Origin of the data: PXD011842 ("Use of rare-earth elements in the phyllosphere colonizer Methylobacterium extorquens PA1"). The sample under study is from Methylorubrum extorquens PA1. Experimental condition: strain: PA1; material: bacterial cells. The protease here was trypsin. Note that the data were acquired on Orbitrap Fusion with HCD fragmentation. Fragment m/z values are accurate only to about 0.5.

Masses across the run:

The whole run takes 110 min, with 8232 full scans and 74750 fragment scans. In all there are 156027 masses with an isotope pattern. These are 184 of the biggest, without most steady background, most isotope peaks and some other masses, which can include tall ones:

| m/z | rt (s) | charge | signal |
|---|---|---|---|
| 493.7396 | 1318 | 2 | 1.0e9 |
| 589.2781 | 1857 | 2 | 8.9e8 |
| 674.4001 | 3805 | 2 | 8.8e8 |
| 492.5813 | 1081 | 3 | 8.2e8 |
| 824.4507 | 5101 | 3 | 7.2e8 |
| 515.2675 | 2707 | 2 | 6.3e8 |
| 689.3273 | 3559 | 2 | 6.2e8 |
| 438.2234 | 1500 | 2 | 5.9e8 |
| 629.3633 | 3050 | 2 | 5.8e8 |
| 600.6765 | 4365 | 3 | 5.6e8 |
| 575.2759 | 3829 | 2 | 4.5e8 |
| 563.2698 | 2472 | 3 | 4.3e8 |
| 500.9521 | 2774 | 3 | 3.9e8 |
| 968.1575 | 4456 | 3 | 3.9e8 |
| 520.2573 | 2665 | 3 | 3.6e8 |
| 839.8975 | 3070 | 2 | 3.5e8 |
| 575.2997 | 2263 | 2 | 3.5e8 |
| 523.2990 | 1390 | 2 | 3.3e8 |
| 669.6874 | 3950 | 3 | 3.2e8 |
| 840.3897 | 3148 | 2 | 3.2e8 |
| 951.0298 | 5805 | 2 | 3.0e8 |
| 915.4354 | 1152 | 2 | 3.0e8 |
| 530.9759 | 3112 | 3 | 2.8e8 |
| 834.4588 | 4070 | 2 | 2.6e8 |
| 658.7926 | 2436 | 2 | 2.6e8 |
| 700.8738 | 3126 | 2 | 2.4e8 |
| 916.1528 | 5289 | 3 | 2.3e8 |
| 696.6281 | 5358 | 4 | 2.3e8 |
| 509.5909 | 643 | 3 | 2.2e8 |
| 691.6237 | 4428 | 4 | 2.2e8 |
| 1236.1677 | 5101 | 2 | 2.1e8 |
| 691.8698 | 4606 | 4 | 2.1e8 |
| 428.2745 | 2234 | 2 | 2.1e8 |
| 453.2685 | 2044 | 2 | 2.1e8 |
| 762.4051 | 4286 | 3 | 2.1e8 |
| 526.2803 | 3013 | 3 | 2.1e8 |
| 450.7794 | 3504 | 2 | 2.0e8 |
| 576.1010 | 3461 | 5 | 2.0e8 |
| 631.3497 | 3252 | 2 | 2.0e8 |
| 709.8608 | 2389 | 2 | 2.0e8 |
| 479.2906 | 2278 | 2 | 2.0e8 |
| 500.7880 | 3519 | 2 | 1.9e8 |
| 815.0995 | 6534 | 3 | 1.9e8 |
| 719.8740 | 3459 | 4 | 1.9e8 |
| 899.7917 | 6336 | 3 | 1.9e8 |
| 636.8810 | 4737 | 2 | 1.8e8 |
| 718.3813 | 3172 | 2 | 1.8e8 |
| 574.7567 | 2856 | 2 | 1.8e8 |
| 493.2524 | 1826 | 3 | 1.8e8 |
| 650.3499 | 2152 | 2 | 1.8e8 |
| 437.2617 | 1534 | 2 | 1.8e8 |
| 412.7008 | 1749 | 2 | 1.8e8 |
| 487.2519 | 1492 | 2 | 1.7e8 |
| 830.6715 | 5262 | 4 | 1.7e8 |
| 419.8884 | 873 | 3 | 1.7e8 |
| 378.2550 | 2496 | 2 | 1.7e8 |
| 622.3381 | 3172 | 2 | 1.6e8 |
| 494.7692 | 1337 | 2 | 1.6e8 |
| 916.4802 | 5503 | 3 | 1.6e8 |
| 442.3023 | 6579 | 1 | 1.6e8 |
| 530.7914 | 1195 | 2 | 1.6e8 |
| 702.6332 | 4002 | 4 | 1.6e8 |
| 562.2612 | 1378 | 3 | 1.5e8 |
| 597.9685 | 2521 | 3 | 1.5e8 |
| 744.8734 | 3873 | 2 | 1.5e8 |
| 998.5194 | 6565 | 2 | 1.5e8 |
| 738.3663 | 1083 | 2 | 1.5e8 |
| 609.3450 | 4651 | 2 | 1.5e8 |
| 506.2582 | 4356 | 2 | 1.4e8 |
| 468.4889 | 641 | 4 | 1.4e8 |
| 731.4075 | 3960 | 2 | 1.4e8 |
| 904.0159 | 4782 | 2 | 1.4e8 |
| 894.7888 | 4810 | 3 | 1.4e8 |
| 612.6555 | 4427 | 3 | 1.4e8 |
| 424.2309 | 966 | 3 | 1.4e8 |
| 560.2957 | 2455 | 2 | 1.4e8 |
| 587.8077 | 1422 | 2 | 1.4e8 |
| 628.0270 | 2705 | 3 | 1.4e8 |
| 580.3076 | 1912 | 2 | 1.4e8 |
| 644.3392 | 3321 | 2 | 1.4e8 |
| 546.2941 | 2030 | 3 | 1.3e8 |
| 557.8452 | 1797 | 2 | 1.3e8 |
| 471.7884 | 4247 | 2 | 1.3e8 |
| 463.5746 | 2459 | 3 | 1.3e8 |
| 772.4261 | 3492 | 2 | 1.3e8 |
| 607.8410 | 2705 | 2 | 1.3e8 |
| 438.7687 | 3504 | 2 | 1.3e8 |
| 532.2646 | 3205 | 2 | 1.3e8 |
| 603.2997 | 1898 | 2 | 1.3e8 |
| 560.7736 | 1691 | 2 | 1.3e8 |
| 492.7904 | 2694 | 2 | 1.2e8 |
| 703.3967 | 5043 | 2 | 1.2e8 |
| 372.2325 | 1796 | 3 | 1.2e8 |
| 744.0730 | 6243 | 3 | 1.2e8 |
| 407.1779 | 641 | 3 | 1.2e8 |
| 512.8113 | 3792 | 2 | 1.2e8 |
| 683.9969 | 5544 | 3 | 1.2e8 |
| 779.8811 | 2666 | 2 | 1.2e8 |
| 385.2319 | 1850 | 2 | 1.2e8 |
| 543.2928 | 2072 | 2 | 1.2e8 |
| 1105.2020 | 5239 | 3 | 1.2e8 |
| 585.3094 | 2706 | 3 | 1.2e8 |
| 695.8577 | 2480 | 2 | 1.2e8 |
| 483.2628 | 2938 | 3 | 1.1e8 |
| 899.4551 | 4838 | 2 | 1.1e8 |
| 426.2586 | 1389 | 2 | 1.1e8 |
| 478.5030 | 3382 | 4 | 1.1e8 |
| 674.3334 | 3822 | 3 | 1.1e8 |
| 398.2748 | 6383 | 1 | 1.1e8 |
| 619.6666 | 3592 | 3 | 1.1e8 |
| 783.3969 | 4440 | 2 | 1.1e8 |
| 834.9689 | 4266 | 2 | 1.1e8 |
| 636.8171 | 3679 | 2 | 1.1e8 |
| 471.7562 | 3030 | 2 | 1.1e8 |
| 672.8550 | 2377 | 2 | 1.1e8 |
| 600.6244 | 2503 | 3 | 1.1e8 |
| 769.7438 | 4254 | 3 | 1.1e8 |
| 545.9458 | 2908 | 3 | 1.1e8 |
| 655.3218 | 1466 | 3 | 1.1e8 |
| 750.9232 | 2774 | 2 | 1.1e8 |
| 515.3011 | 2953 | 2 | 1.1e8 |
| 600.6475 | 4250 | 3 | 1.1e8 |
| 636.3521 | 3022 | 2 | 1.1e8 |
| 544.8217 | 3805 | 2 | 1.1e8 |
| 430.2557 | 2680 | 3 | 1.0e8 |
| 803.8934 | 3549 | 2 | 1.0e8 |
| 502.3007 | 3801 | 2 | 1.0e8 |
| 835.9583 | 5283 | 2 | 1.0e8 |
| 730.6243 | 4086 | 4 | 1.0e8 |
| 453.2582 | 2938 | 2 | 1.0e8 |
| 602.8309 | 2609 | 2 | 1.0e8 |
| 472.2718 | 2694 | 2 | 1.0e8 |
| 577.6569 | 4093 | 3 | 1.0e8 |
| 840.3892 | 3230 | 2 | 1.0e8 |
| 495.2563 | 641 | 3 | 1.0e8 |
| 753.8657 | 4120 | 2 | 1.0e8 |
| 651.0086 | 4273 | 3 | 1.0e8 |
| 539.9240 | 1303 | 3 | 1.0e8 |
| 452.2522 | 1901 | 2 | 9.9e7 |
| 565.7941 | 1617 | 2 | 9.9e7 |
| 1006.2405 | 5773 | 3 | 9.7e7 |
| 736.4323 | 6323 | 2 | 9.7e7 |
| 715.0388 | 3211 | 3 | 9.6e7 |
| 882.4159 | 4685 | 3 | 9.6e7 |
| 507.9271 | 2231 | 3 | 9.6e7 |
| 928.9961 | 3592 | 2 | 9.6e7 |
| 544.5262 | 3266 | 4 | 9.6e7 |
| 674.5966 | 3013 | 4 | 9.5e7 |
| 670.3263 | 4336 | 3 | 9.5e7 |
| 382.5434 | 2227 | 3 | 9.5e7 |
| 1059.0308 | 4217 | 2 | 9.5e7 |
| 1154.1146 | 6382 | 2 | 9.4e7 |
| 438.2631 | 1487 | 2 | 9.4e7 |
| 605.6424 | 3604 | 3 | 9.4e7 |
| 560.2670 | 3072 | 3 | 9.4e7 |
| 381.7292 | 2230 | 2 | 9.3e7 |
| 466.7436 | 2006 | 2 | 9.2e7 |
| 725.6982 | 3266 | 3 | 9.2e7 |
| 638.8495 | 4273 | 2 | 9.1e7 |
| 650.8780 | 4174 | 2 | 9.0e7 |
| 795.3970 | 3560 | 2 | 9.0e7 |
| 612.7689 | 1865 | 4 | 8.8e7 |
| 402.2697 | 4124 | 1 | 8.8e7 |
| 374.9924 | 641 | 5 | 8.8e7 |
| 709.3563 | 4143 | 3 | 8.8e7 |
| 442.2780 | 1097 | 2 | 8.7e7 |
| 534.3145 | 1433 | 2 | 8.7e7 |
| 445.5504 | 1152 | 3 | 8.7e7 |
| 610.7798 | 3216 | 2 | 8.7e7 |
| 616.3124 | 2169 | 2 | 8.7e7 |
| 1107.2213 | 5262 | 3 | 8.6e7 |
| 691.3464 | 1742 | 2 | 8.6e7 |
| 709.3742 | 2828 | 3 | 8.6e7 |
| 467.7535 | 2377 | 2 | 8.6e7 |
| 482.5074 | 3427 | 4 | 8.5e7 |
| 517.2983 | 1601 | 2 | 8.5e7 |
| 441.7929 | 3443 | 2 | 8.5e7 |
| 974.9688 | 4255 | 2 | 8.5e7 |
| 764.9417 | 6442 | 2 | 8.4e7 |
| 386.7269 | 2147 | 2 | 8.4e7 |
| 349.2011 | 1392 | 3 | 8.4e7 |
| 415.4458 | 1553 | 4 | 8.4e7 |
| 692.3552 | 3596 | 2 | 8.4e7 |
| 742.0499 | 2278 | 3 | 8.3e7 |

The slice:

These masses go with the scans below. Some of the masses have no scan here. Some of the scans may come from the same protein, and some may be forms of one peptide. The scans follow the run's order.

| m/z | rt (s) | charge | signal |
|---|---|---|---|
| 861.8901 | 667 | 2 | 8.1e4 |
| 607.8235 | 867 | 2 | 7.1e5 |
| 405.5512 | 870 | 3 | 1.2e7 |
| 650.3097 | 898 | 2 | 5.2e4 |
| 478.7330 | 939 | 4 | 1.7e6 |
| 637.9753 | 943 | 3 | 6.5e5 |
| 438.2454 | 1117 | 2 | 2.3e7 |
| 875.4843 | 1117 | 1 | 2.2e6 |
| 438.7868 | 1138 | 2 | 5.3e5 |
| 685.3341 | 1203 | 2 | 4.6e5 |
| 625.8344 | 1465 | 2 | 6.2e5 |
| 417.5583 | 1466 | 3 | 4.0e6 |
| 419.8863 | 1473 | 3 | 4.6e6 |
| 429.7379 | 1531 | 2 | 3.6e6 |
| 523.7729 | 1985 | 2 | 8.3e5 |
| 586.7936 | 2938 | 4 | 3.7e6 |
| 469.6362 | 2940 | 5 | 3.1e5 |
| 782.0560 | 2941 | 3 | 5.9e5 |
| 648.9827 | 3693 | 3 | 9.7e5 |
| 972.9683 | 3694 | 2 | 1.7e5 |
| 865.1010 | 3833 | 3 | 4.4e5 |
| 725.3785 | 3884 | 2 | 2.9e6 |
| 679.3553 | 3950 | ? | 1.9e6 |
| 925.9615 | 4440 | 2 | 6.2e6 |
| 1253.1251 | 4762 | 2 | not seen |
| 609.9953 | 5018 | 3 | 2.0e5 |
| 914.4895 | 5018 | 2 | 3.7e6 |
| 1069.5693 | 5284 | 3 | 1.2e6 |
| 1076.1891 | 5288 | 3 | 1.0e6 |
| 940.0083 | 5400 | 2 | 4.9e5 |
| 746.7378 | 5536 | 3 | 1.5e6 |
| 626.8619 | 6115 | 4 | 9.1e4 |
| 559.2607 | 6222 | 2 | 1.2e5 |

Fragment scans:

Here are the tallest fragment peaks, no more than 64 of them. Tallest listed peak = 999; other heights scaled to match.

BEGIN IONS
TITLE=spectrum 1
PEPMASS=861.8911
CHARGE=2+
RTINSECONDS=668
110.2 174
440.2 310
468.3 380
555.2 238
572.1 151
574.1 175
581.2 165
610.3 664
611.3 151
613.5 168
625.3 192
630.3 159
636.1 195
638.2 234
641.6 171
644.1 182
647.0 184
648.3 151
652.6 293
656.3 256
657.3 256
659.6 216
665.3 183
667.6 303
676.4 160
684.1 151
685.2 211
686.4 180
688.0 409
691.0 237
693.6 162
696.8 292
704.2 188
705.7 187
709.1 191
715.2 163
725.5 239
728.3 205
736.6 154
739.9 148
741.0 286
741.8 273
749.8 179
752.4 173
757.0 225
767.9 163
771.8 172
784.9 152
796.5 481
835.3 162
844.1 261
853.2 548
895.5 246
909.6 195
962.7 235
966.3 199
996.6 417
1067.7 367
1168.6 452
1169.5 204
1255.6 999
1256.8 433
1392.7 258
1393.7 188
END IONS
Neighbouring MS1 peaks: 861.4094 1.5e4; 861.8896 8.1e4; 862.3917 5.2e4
Ion assignments:
  1255.6 y(12)
  610.3 y(5)
  853.2 p-18(2+)
  796.5 y(7)
  1168.6 y(11)
  1256.8 y(12) iso1
  996.6 y(9)
  688.0 y(13)-18(2+)
  468.3 b(5)
  1067.7 y(10)
  440.2 a(5)
  696.8 y(13)(2+)
  1392.7 y(13)
  656.3 b(7)
  895.5 y(8)
  725.5 y(6)
  555.2 b(6)
  1169.5 y(11) iso1
  909.6 b(10)-18
  1393.7 y(13) iso1
  110.2 imm H
  767.9 y(15)(2+)
  611.3 y(5) iso1
Leading candidate: STAAHSTATVADTSSC[Carbamidomethyl]R (99%)

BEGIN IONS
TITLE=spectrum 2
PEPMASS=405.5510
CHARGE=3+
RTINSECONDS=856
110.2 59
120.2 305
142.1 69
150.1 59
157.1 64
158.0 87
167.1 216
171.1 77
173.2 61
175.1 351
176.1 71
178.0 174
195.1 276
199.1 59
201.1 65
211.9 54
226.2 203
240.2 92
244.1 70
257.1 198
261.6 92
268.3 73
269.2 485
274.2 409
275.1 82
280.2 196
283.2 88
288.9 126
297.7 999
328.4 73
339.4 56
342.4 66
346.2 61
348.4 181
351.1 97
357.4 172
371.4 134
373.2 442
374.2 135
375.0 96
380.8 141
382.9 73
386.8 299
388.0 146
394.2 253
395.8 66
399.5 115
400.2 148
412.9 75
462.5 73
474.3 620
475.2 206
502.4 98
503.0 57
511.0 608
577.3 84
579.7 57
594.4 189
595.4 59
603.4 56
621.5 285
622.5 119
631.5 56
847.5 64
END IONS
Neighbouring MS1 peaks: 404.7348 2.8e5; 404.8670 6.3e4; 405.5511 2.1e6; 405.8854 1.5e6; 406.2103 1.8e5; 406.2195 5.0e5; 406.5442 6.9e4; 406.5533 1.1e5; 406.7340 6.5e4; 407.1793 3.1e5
Ion assignments:
  297.7 b(5)(2+)
  474.3 y(4)
  511.0 y(8)(2+)
  373.2 y(3)
  274.2 y(2)
  175.1 y(1)
  120.2 imm F
  386.8 y(9)(3+)
  621.5 y(5)
  195.1 b(2)
  167.1 a(2)
  475.2 y(4) iso1
  257.1 y(2)-17
  594.4 b(5)
  374.2 y(3) iso1
  371.4 b(6)(2+)
  288.9 b(5)-18(2+)
  622.5 y(5) iso1
  351.1 b(3)
  240.2 b(4)(2+)
  157.1 y(1)-18
  595.4 b(5) iso1
  110.2 imm H
  603.4 y(5)-18
Leading candidate: GHRQDFTVVR (99%)

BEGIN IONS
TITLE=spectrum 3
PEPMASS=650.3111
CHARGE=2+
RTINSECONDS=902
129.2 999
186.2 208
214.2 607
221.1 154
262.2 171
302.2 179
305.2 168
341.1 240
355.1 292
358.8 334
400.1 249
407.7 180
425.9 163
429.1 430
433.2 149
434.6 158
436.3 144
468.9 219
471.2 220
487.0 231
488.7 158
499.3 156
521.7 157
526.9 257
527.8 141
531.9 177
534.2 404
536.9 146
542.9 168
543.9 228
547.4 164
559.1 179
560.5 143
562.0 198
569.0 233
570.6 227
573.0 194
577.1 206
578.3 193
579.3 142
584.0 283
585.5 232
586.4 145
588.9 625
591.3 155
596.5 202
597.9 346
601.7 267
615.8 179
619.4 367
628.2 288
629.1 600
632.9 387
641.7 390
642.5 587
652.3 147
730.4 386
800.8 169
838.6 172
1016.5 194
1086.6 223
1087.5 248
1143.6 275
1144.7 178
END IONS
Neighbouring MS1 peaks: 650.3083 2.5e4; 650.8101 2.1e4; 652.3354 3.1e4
Ion assignments:
  129.2 a(1)
  214.2 b(2)
  641.7 p-18(2+)
  730.4 y(7)
  1143.6 y(12)
  400.1 b(4)
  543.9 y(11)(2+)
  1086.6 y(11)
  471.2 b(5)
  186.2 a(2) or y(2)-18
  1144.7 y(12) iso1
  305.2 y(3)
  433.2 y(5)
Leading candidate: [Carbamidomethyl]-VGADAVC[Carbamidomethyl]HGATGK (65%)

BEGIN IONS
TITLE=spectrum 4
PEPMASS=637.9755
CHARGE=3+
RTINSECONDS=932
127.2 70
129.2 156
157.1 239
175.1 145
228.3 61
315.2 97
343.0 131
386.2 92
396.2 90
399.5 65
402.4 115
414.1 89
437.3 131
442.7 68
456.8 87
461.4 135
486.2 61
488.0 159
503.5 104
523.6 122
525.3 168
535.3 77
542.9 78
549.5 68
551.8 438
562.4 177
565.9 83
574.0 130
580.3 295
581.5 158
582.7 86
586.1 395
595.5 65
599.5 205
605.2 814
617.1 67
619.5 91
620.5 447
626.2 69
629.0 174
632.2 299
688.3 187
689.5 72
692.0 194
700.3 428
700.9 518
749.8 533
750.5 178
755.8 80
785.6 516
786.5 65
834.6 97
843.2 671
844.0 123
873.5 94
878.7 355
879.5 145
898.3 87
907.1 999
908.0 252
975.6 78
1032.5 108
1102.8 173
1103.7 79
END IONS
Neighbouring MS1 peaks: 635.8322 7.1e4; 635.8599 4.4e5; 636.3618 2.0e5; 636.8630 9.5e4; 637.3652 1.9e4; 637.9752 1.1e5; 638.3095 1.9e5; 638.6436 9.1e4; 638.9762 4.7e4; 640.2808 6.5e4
Ion assignments:
  907.1 y(18)(2+)
  605.2 y(18)(3+)
  843.2 y(16)(2+)
  749.8 y(14)(2+)
  785.6 y(15)(2+)
  620.5 y(12)(2+)
  551.8 y(11)(2+)
  700.3 y(13)(2+)
  586.1 y(17)(3+)
  878.7 y(17)(2+)
  157.1 b(2)
  688.3 y(6)
  562.4 y(16)(3+)
  488.0 y(9)(2+)
  129.2 a(2)
  175.1 y(1)
  343.0 b(4)
  437.3 y(8)(2+)
  523.6 y(10)(2+)
  402.4 y(3)
  315.2 a(4)
  873.5 y(8)
  396.2 b(5)-18
  414.1 b(5)
  755.8 b(16)(2+)
  542.9 y(11)-18(2+)
  228.3 b(3)
Leading candidate: VGADAVC[Carbamidomethyl]HGATGKGNDQVR (99%)

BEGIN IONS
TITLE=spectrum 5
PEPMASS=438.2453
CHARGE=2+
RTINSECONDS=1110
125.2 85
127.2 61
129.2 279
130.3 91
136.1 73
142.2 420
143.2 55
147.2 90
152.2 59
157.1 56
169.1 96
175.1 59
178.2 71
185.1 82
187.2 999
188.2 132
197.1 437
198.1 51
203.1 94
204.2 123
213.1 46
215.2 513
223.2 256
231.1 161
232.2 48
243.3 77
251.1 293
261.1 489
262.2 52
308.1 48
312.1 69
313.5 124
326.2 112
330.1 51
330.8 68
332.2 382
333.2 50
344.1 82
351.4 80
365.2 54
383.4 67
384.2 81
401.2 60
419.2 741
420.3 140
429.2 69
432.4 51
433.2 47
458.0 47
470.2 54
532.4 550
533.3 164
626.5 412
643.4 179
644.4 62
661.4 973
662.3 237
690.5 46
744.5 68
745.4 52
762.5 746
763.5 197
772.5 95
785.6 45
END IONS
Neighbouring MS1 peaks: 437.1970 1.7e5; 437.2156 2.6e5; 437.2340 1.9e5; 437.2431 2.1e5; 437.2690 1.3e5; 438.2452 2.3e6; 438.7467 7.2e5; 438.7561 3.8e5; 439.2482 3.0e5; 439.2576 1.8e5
Ion assignments:
  187.2 a(2)
  661.4 y(7)
  762.5 y(8)
  419.2 y(5)
  532.4 y(6)
  215.2 b(2)
  261.1 y(3)
  197.1 b(2)-18
  332.2 y(4)
  129.2 y(1)-18
  662.3 y(7) iso1
  763.5 y(8) iso1
  643.4 y(7)-18
  533.3 y(6) iso1
  420.3 y(5) iso1
  204.2 y(2)
  326.2 b(3)-18
  147.2 y(1)
  344.1 b(3)
  243.3 y(3)-18
  401.2 y(5)-18
Leading candidate: ITEISAGGK (99%)

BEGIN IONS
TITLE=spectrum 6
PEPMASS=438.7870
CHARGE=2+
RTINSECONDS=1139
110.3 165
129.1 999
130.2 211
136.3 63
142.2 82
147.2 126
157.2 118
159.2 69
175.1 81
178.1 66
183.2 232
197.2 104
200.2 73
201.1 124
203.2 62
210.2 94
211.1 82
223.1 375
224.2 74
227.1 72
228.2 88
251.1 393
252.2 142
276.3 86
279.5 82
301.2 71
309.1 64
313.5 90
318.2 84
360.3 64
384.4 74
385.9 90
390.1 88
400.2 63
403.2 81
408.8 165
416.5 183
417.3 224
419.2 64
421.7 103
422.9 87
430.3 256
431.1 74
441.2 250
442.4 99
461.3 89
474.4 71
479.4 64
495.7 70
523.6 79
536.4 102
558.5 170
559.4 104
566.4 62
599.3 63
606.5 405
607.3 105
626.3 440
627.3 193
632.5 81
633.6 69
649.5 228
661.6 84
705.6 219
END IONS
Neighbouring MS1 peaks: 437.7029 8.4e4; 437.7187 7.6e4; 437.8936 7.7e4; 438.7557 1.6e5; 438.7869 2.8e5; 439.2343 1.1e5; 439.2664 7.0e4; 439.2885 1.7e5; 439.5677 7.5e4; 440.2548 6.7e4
Ion assignments:
  129.1 y(1)-18
  649.5 y(5)
  147.2 y(1)
  536.4 y(4)
  210.2 b(2)-18
  228.2 b(2)
  318.2 y(2)
  384.4 a(4)
  200.2 a(2)
  301.2 y(2)-17
Leading candidate: KVIAFK[Carbamyl]K (40%)

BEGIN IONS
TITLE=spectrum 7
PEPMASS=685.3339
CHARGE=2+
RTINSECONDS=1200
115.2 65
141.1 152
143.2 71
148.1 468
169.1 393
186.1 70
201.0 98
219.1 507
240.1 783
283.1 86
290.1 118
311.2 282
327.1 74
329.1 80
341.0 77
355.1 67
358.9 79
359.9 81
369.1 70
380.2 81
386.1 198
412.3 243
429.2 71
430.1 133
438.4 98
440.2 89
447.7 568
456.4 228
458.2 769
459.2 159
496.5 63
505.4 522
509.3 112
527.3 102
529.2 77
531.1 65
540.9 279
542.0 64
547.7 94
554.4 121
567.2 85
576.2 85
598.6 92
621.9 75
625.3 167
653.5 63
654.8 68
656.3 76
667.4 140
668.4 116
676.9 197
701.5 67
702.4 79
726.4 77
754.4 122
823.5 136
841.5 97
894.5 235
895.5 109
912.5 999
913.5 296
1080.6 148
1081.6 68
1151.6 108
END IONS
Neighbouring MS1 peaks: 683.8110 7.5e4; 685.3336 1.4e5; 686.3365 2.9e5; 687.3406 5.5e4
Ion assignments:
  912.5 b(9)
  240.1 b(2)-17
  458.2 y(5)
  505.4 b(10)(2+)
  219.1 y(2)
  148.1 y(1)
  913.5 b(9) iso1
  540.9 b(11)(2+)
  894.5 b(9)-18
  386.1 b(3)
  625.3 b(6)
  459.2 y(5) iso1
  1080.6 b(11)
  823.5 b(8)-18
  754.4 b(7)
  554.4 b(5)
  290.1 y(3)
  895.5 b(9)-18 iso1
  1151.6 b(12)
  841.5 b(8)
  440.2 y(5)-18
  726.4 a(7)
  529.2 y(6)
  186.1 b(1)
  1081.6 b(11) iso1
Leading candidate: [Carbamidomethyl]-KAEPAAESAPAAAE (85%)

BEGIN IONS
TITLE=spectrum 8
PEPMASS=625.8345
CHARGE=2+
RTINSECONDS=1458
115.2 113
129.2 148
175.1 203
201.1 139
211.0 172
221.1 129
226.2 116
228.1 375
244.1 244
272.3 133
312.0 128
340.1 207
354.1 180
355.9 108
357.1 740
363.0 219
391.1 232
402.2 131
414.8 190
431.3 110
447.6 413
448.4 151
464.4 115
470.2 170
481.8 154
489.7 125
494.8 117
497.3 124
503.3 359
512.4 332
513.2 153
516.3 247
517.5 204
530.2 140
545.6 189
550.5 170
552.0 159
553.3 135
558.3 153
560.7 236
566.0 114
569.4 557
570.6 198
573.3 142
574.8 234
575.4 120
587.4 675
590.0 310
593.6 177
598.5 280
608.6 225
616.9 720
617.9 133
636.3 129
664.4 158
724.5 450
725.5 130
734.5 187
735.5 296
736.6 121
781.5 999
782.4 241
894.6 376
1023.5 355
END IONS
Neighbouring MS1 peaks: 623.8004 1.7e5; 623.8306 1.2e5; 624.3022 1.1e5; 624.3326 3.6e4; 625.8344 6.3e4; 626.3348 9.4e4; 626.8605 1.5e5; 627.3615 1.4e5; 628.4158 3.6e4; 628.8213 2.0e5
Ion assignments:
  781.5 y(8)
  357.1 b(3)
  616.9 p-18(2+)
  587.4 y(6)
  569.4 y(11)(2+)
  724.5 y(7)
  447.6 y(9)(2+)
  894.6 y(9)
  228.1 b(2)
  1023.5 y(10)
  512.4 y(10)(2+)
  735.5 b(7)
  516.3 y(5)
  782.4 y(8) iso1
  363.0 y(7)(2+)
  340.1 b(3)-17
  175.1 y(1)
  211.0 b(2)-17
  470.2 b(4)
  664.4 b(6)
  402.2 y(4)
  725.5 y(7) iso1
  736.6 b(7) iso1
Leading candidate: LNELGHANGIGR (99%)

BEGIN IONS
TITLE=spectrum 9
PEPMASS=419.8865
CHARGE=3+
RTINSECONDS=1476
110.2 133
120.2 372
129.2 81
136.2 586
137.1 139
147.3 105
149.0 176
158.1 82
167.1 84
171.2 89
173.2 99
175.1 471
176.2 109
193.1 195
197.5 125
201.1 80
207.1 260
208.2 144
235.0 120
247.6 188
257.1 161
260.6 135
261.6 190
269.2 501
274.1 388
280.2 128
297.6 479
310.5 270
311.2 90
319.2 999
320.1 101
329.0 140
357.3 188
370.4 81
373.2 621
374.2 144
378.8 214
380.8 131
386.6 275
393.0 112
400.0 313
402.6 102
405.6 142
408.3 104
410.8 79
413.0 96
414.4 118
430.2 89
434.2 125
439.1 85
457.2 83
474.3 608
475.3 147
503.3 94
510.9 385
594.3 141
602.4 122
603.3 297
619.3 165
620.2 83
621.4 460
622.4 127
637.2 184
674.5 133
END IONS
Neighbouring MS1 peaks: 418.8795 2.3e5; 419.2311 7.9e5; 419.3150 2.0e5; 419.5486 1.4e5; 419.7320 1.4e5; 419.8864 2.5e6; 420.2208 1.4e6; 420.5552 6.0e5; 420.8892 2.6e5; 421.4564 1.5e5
Compared with scan 2, the neutral mass is about 43.01 Da heavier. Recurring here: scan 2's y(1), y(2), y(3), y(4), y(5) and y(8)(2+). Moved by the same mass, divided by the ion's charge: that scan's b(4)(2+) to 261.6, b(5) to 637.2, b(5)(2+) to 319.2.
Ion assignments:
  319.2 b(5)(2+)
  373.2 y(3)
  474.3 y(4)
  175.1 y(1)
  621.4 y(5)
  274.1 y(2)
  510.9 y(8)(2+)
  120.2 imm F
  261.6 b(4)(2+)
  637.2 b(5)
  257.1 y(2)-17
  475.3 y(4) iso1
  374.2 y(3) iso1
  622.4 y(5) iso1
  311.2 y(5)(2+)
  158.1 y(1)-17
Leading candidate: [Carbamyl]-GHRQDFTVVR (85%)

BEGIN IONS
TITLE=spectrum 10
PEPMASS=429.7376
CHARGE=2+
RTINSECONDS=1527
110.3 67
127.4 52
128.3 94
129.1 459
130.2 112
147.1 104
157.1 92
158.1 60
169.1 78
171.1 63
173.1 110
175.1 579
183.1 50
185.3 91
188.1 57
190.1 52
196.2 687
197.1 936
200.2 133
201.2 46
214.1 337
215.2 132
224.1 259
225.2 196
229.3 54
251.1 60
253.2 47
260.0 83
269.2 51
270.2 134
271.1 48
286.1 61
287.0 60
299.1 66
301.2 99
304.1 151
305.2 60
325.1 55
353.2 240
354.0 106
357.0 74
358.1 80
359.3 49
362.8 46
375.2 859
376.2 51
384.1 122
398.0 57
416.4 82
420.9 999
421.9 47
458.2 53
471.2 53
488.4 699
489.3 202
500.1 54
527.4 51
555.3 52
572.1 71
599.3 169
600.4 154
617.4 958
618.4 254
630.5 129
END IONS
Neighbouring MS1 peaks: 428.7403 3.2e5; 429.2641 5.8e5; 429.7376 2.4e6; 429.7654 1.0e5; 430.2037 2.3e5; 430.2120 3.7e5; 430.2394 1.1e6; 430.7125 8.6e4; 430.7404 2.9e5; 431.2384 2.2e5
Ion assignments:
  420.9 p-18(2+)
  617.4 y(5)
  375.2 y(3)
  488.4 y(4)
  175.1 y(1)
  214.1 a(2)
  224.1 b(2)-18
  618.4 y(5) iso1
  353.2 b(3)-18
  489.3 y(4) iso1
  599.3 y(5)-18
  304.1 y(2)
  157.1 y(1)-18
  471.2 y(4)-17
  555.3 b(5)
  376.2 y(3) iso1
Leading candidate: QIEIAER (99%)

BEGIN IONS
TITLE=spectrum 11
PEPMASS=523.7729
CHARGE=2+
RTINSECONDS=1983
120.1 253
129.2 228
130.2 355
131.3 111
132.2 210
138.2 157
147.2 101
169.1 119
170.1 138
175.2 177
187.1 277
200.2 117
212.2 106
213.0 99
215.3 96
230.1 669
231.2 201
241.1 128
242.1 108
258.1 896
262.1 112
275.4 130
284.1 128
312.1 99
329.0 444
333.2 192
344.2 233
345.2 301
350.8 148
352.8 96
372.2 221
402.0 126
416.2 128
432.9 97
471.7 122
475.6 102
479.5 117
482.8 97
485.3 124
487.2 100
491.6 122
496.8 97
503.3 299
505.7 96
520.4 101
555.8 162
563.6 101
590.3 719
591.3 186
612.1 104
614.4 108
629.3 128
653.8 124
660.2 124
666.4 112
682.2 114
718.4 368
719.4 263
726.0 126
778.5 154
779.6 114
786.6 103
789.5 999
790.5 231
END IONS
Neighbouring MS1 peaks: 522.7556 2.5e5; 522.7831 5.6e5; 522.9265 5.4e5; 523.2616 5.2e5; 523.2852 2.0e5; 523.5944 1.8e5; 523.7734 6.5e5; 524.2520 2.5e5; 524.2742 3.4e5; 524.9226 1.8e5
Ion assignments:
  789.5 y(8)
  258.1 b(2)
  590.3 y(6)
  230.1 a(2)
  329.0 b(3)
  718.4 y(7)
  345.2 y(3)
  503.3 y(5)
  790.5 y(8) iso1
  591.3 y(6) iso1
  175.2 y(1)
  416.2 y(4)
Leading candidate: AWAQSSALGR (98%)

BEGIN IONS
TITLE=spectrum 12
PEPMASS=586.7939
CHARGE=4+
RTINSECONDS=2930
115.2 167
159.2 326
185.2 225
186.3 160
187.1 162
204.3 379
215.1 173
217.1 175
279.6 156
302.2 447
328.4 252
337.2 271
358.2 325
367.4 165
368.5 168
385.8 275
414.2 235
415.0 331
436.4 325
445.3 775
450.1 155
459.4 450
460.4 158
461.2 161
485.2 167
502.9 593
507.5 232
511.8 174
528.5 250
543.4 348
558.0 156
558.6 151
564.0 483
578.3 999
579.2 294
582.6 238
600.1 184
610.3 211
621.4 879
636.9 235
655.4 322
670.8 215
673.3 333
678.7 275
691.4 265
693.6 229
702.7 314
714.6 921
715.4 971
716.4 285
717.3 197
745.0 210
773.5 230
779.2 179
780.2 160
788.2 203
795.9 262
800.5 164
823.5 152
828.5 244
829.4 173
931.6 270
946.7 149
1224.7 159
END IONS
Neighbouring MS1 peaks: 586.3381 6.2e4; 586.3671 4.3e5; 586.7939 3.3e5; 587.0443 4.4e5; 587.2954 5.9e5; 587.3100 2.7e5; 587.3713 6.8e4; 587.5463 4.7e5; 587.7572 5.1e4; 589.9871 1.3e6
Ion assignments:
  578.3 y(6)
  715.4 y(7)
  714.6 y(14)(2+)
  621.4 y(12)(2+)
  502.9 b(9)(2+)
  564.0 y(11)(2+)
  459.4 b(8)(2+)
  204.3 y(2)
  673.3 b(6)
  415.0 y(8)(2+) or y(12)(3+)
  358.2 y(7)(2+)
  655.4 b(6)-18
  702.7 b(13)(2+)
  579.2 y(6) iso1
  716.4 y(7) iso1
  385.8 b(7)(2+)
  337.2 b(6)(2+)
  528.5 y(10)(2+)
  828.5 y(8)
  582.6 p-18(4+)
  507.5 y(5)
  693.6 b(13)-18(2+)
  670.8 y(13)(2+)
  610.3 b(11)(2+)
  788.2 y(15)(2+)
  187.1 y(2)-17
Leading candidate: DKRGESPFSVDANLLHASSEGK (99%)

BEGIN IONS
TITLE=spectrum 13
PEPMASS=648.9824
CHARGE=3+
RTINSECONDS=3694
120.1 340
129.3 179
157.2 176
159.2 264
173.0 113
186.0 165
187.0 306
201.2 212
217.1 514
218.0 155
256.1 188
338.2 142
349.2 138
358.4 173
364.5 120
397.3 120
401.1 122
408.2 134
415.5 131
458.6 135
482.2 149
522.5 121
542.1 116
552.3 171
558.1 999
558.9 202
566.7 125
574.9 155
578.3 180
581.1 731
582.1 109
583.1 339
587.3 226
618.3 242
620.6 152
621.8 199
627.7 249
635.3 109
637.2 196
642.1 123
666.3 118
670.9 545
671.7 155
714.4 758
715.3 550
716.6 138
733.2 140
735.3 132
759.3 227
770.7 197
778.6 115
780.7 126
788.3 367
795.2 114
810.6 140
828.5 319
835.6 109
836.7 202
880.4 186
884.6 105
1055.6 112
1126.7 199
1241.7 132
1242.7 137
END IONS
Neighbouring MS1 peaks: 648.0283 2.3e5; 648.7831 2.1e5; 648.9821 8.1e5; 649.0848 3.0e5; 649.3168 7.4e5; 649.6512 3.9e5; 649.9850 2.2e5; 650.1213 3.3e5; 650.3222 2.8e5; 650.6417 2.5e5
Against scan 12, this peptide measures about 399.22 Da lighter. Recurring here: scan 12's y(6), y(7)(2+), y(8), y(12)(2+), y(13)(2+), y(14)(2+) and y(15)(2+).
Ion assignments:
  558.1 y(16)(3+)
  714.4 y(14)(2+)
  670.9 y(13)(2+)
  788.3 y(15)(2+)
  120.1 imm F
  828.5 y(8)
  187.0 b(2)
  159.2 a(2)
  587.3 b(6)-18 or y(17)(3+)
  836.7 y(16)(2+)
  1126.7 y(11)
  621.8 y(12)(2+)
  256.1 b(3)-18
  880.4 y(17)(2+)
  578.3 y(6)
  358.4 y(7)(2+)
  1241.7 y(12)
  1055.6 y(10)
Leading candidate: GESPFSVDANLLHASSEGK (99%)

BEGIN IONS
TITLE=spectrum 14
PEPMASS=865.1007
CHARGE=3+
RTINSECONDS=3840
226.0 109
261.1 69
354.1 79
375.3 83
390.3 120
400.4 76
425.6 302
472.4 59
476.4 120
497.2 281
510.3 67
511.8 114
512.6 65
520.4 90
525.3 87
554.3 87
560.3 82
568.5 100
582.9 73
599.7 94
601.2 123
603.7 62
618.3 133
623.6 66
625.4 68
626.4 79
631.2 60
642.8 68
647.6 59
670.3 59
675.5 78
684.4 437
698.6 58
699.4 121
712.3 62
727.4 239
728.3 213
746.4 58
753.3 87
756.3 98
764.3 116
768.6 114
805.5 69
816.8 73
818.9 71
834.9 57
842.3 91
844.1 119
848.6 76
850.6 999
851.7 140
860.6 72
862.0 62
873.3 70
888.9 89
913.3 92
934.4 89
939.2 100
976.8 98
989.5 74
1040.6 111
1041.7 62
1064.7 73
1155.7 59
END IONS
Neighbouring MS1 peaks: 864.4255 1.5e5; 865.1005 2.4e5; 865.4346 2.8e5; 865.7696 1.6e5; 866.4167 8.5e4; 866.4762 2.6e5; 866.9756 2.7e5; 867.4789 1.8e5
Ion assignments:
  850.6 y(7)
  425.6 y(7)(2+)
  497.2 y(4)
  727.4 b(7)
  851.7 y(7) iso1
  476.4 y(8)(2+)
  768.6 y(13)-18(2+)
  1040.6 b(10)
  756.3 b(14)-18(2+)
  934.4 y(16)(2+) or y(8)-17
  525.3 b(5)
  753.3 y(6)
  400.4 y(3)
  1064.7 y(9)
  625.4 y(5)
  1041.7 b(10) iso1
Leading candidate: RGPLTAMPDTLC[Carbamidomethyl]TDLTPQQPQPR (99%)

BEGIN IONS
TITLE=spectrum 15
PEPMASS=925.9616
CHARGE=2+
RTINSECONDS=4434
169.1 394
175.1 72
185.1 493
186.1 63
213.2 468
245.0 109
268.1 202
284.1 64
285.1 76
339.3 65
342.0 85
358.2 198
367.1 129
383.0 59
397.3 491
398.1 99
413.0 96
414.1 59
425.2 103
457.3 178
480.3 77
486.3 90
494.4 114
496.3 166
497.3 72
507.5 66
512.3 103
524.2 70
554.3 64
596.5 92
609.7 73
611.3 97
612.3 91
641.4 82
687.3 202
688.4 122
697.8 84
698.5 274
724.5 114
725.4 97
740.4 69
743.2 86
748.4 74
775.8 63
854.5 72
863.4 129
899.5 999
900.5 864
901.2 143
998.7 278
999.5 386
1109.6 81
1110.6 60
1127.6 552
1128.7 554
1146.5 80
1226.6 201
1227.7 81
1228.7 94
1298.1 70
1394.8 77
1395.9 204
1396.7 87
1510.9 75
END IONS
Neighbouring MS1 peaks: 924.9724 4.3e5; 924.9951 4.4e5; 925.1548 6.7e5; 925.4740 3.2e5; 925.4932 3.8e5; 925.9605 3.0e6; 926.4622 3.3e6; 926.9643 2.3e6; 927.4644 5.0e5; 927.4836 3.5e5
Ion assignments:
  899.5 y(7)
  1127.6 y(9)
  185.1 a(2)
  213.2 b(2)
  998.7 y(8)
  687.3 y(5)
  1226.6 y(10)
  457.3 b(4)
  724.5 b(7)
  425.2 y(3)
  697.8 y(12)(2+)
  1227.7 y(10) iso1
  1109.6 y(9)-18
  1394.8 y(12)
  175.1 y(1)
  524.2 y(4)
  554.3 b(5)
Leading candidate: VLEDPAVEVPDYVYSR (99%)

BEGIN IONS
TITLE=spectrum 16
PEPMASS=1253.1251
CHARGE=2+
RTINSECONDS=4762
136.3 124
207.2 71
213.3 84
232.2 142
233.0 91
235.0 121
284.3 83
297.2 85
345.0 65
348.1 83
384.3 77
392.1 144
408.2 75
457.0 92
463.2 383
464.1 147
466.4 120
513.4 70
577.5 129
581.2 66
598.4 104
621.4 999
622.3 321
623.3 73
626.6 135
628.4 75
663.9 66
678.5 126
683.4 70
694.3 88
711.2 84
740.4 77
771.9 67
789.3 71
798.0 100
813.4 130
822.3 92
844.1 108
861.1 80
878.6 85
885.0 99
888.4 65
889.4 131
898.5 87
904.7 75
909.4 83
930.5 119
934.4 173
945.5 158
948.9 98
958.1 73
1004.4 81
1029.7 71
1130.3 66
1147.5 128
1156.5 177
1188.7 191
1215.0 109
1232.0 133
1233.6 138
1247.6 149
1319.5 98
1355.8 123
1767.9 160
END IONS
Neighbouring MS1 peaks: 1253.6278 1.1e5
Ion assignments:
  621.4 y(5)
  622.3 y(5) iso1
  945.5 y(9)
  1247.6 b(12)
  232.2 y(2)
  678.5 y(14)(2+)
  136.3 imm Y
  1355.8 y(14)
  1004.4 b(9)-18
  1130.3 y(23)-18(2+)
  888.4 y(8)
Leading candidate: IDIYAYPSVGAPAGGQGPGIPYEGR (90%)

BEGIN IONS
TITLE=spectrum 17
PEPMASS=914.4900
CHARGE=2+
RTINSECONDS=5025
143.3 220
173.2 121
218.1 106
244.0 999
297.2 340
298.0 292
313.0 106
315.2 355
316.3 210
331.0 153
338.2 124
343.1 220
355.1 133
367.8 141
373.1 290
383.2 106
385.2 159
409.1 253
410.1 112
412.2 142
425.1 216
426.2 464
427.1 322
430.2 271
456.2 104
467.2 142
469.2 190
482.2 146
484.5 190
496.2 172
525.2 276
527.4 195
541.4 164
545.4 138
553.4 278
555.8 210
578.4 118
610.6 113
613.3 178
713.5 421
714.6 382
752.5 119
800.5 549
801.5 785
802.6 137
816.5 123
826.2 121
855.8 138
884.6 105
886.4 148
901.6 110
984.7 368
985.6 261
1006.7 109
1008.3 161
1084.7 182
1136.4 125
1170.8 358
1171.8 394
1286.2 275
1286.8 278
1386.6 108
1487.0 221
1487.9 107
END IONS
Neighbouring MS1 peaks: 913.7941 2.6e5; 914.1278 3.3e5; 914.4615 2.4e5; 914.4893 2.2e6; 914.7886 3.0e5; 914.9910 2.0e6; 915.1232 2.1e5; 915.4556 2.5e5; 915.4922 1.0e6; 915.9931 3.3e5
Ion assignments:
  244.0 b(3)
  800.5 y(8)
  426.2 y(4)-18
  713.5 y(7)
  984.7 y(10)
  1170.8 y(12)
  315.2 a(4)
  525.2 b(6)-18
  430.2 b(5)
  985.6 y(10) iso1
  343.1 b(4)
  527.4 y(5)-18
  331.0 y(3)
  412.2 b(5)-18
  545.4 y(5)
  173.2 b(2)
  218.1 y(2)
Leading candidate: GDAVSIDGEALSPATLLAK (99%)

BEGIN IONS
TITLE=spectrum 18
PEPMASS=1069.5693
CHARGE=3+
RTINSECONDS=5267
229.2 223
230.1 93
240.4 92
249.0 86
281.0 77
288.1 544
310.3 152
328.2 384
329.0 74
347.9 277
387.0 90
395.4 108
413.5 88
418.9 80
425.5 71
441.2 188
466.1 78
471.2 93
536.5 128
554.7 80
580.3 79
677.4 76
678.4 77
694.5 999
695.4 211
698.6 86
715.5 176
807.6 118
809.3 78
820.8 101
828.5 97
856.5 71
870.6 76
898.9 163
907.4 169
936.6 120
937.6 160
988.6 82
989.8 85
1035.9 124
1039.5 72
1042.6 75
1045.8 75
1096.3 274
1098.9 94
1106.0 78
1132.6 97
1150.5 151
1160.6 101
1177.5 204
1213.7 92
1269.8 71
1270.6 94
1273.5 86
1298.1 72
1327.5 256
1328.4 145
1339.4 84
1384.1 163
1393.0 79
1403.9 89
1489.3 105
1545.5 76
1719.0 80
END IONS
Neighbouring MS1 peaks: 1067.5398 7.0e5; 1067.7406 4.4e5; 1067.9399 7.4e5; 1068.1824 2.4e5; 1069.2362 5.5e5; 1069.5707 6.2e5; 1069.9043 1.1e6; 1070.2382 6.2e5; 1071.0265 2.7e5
Ion assignments: none
Leading candidate: not identified

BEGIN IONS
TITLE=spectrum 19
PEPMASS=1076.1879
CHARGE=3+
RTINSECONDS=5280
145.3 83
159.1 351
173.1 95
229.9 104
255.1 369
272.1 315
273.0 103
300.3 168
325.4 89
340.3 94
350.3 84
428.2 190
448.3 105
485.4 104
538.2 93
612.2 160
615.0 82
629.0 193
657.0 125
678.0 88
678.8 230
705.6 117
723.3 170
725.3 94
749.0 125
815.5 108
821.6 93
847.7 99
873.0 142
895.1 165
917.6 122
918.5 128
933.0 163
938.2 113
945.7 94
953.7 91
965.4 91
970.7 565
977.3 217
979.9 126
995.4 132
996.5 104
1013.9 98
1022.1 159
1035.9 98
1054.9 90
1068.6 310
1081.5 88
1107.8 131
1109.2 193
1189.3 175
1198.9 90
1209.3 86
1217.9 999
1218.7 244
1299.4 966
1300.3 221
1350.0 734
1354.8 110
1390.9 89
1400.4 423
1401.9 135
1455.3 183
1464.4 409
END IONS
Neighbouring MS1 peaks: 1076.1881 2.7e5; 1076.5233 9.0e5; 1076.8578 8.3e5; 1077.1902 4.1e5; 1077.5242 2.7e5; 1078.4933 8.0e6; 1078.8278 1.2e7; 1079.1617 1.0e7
Ion assignments:
  1217.9 y(22)(2+)
  1299.4 y(23)(2+)
  1350.0 y(24)(2+)
  970.7 y(26)-18(3+)
  1400.4 y(25)(2+)
  1464.4 y(26)(2+)
  159.1 imm W
  272.1 a(2)
  1109.2 y(20)(2+)
  428.2 b(3)
  1455.3 y(26)-18(2+)
  1189.3 y(21)(2+)
  300.3 b(2)
  895.1 y(16)(2+)
  612.2 b(5)-18
  1022.1 b(18)(2+)
  995.4 y(18)(2+)
  1354.8 y(12)
  945.7 y(17)(2+)
  821.6 y(15)(2+)
  678.0 y(12)(2+)
Leading candidate: WLQTTYGC[Carbamidomethyl]EVVTFTADLGQGEELEPARR (90%)

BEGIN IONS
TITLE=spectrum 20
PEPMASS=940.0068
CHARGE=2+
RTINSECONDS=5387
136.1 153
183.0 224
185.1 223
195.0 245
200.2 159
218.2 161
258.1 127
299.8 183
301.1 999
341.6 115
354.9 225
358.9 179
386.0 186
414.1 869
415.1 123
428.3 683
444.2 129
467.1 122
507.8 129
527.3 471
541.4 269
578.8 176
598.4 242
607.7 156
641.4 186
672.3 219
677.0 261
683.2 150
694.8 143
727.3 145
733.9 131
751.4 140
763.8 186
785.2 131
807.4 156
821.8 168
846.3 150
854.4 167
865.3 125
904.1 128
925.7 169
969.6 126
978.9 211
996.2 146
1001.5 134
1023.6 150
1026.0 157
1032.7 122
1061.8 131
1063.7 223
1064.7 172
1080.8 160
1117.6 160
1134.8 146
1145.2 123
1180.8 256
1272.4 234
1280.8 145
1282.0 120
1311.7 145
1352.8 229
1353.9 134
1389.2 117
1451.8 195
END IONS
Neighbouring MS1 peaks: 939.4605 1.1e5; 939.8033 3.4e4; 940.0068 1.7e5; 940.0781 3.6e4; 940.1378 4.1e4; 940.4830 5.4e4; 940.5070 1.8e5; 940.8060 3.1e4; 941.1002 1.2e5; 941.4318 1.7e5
Ion assignments:
  301.1 b(2)
  414.1 b(3)
  428.3 y(4)
  527.3 b(4)
  541.4 y(5)
  677.0 y(12)(2+)
  598.4 b(5)
  1352.8 y(12)
  1063.7 y(9)
  1451.8 b(12)
  641.4 y(11)(2+)
  1064.7 y(9) iso1
  218.2 y(2)
  1117.6 y(10)-17
  200.2 y(2)-18
  1134.8 y(10)
  727.3 b(6)-18
  1353.9 y(12) iso1
  415.1 b(3) iso1
Leading candidate: [Carbamyl]-EQLIAFAEQHQIPIAK (90%)

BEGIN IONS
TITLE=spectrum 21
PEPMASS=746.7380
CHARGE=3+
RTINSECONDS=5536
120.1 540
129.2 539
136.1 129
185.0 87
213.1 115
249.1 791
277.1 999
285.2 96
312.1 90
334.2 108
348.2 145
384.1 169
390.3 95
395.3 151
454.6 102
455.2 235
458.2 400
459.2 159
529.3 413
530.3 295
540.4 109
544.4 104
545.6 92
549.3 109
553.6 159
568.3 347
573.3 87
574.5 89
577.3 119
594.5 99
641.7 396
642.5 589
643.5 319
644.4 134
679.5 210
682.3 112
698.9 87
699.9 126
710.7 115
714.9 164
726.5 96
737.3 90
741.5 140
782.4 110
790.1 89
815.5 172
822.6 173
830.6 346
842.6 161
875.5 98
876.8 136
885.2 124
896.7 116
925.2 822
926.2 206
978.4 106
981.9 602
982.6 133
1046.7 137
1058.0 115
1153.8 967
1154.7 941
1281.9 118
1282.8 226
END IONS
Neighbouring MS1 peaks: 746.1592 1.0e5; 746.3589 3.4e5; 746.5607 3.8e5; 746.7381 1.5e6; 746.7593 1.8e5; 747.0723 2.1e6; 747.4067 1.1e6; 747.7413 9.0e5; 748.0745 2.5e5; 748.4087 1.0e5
Ion assignments:
  277.1 b(2)
  1153.8 y(10)
  925.2 y(16)(2+)
  249.1 a(2)
  981.9 y(17)(2+)
  642.5 y(5)
  120.1 imm F
  529.3 y(4)
  458.2 y(3)
  641.7 y(11)(2+)
  643.5 y(5) iso1
  842.6 y(7)
  459.2 y(3) iso1
  741.5 y(6)
  136.1 imm Y
  577.3 y(10)(2+)
  1281.9 y(11)
  896.7 y(15)(2+)
  390.3 b(3)
  790.1 b(14)-18(2+)
  698.9 b(12)(2+)
Leading candidate: FELGYYALKPDVTVIAPWR (99%)

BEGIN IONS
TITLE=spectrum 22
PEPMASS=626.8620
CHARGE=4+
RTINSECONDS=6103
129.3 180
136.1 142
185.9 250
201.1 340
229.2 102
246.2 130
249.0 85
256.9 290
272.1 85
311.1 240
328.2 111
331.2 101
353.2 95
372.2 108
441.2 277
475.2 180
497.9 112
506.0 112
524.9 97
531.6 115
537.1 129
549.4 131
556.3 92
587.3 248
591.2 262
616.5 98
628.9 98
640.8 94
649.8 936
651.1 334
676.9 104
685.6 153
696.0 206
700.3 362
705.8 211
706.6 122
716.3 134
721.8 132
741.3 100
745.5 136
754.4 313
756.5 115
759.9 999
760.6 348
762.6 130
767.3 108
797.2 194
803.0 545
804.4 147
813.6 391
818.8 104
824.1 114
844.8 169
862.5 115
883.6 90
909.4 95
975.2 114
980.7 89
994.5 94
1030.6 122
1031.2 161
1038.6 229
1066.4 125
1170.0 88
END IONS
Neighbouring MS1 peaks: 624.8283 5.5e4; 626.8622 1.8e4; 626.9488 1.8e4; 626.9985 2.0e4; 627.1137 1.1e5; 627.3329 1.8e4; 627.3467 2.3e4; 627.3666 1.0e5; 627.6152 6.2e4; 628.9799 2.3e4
Ion assignments: none
Leading candidate: no reliable match

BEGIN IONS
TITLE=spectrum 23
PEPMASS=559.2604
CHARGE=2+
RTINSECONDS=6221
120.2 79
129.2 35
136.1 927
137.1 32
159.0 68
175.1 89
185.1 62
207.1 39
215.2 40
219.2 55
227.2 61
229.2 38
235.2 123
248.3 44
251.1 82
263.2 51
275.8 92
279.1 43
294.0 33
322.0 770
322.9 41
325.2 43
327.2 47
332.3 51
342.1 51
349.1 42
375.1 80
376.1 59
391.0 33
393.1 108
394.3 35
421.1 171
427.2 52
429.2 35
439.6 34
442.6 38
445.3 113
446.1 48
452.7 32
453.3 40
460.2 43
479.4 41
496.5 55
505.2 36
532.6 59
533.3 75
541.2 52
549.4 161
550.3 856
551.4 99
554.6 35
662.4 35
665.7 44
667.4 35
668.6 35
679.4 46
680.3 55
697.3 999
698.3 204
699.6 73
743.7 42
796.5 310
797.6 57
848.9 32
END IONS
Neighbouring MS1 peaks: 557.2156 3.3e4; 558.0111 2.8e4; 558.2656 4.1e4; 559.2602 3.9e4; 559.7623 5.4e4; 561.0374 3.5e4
Ion assignments:
  697.3 y(5)
  136.1 imm Y
  322.0 b(2) or y(2)
  796.5 y(6)
  698.3 y(5) iso1
  421.1 b(3)
  393.1 a(3)
  275.8 y(4)(2+)
  175.1 y(1)
  533.3 y(4)-17
  159.0 b(1)
  797.6 y(6) iso1
  680.3 y(5)-17
  453.3 y(3)
  294.0 a(2)
Leading candidate: [Carbamyl]-DYVFPMFR (90%)

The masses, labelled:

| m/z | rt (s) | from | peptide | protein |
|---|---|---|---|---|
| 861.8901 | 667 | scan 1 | STAAHSTATVADTSSC[Carbamidomethyl]R | Heparinase II/III family protein (A0AAX3W8S6) |
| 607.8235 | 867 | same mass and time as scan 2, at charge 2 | GHRQDFTVVR | rplU |
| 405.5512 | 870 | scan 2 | GHRQDFTVVR | rplU |
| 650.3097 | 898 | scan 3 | [Carbamidomethyl]-VGADAVC[Carbamidomethyl]HGATGK (uncertain) | argG, if the peptide is right |
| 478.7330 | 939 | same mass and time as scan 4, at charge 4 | VGADAVC[Carbamidomethyl]HGATGKGNDQVR | argG |
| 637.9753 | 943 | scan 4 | VGADAVC[Carbamidomethyl]HGATGKGNDQVR | argG |
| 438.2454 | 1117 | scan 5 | ITEISAGGK | rplU |
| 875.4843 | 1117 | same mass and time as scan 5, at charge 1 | ITEISAGGK | rplU |
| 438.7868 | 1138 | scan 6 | KVIAFK[Carbamyl]K (only a guess) | rplU, if the peptide is right |
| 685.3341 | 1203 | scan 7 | [Carbamidomethyl]-KAEPAAESAPAAAE | rplU |
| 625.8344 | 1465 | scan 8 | LNELGHANGIGR | argG |
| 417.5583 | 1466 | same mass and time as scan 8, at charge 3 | LNELGHANGIGR | argG |
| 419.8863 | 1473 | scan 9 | [Carbamyl]-GHRQDFTVVR | rplU |
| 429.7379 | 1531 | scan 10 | QIEIAER | argG |
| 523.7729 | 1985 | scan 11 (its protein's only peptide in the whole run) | AWAQSSALGR | CDP-diacylglycerol--glycerol-3-phosphate 3-phosphatidyltransferase (A0A1S1P1Z4) (rests on one peptide) |
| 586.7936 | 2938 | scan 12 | DKRGESPFSVDANLLHASSEGK | argG |
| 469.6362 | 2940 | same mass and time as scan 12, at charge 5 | DKRGESPFSVDANLLHASSEGK | argG |
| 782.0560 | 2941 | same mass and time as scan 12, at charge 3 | DKRGESPFSVDANLLHASSEGK | argG |
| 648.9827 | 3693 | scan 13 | GESPFSVDANLLHASSEGK | argG |
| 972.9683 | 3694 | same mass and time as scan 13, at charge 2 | GESPFSVDANLLHASSEGK | argG |
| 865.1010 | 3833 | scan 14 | RGPLTAMPDTLC[Carbamidomethyl]TDLTPQQPQPR | Uncharacterized protein (A0AAX3WFT8) |
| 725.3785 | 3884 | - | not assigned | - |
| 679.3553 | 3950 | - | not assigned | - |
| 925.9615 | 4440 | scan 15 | VLEDPAVEVPDYVYSR | argG |
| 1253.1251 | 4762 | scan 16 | IDIYAYPSVGAPAGGQGPGIPYEGR | Uncharacterized protein (A0AAX3WFT8) |
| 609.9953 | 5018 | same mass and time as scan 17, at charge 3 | GDAVSIDGEALSPATLLAK | argG |
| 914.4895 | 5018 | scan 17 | GDAVSIDGEALSPATLLAK | argG |
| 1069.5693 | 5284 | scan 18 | not assigned | - |
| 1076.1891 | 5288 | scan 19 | WLQTTYGC[Carbamidomethyl]EVVTFTADLGQGEELEPARR | argG |
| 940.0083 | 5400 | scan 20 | [Carbamyl]-EQLIAFAEQHQIPIAK | argG |
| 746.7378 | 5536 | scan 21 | FELGYYALKPDVTVIAPWR | argG |
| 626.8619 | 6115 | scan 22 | not assigned | - |
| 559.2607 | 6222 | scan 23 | [Carbamyl]-DYVFPMFR | argG |

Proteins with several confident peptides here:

- Scans 2, 5, 7 and 9: 3 peptides of Large ribosomal subunit protein bL21 (rplU, A9VYM8, Methylorubrum extorquens). These scans cover residues 88-106 and 117-130 of its 130 residues. Scan 6 may belong here too.
- Scans 4, 8, 10, 12, 13, 15, 17, 19, 20, 21 and 23: 11 peptides of Argininosuccinate synthase (argG, A0A1S1P3R3, Methylorubrum extorquens). These scans cover residues 29-56, 80-87, 111-155, 163-216 and 237-267 of its 413 residues. Scan 3 may belong here too.
- Scans 14 and 16: 2 peptides of Uncharacterized protein (KEC54_25310, A0AAX3WFT8, Methylorubrum extorquens). These scans cover residues 59-106 of its 114 residues.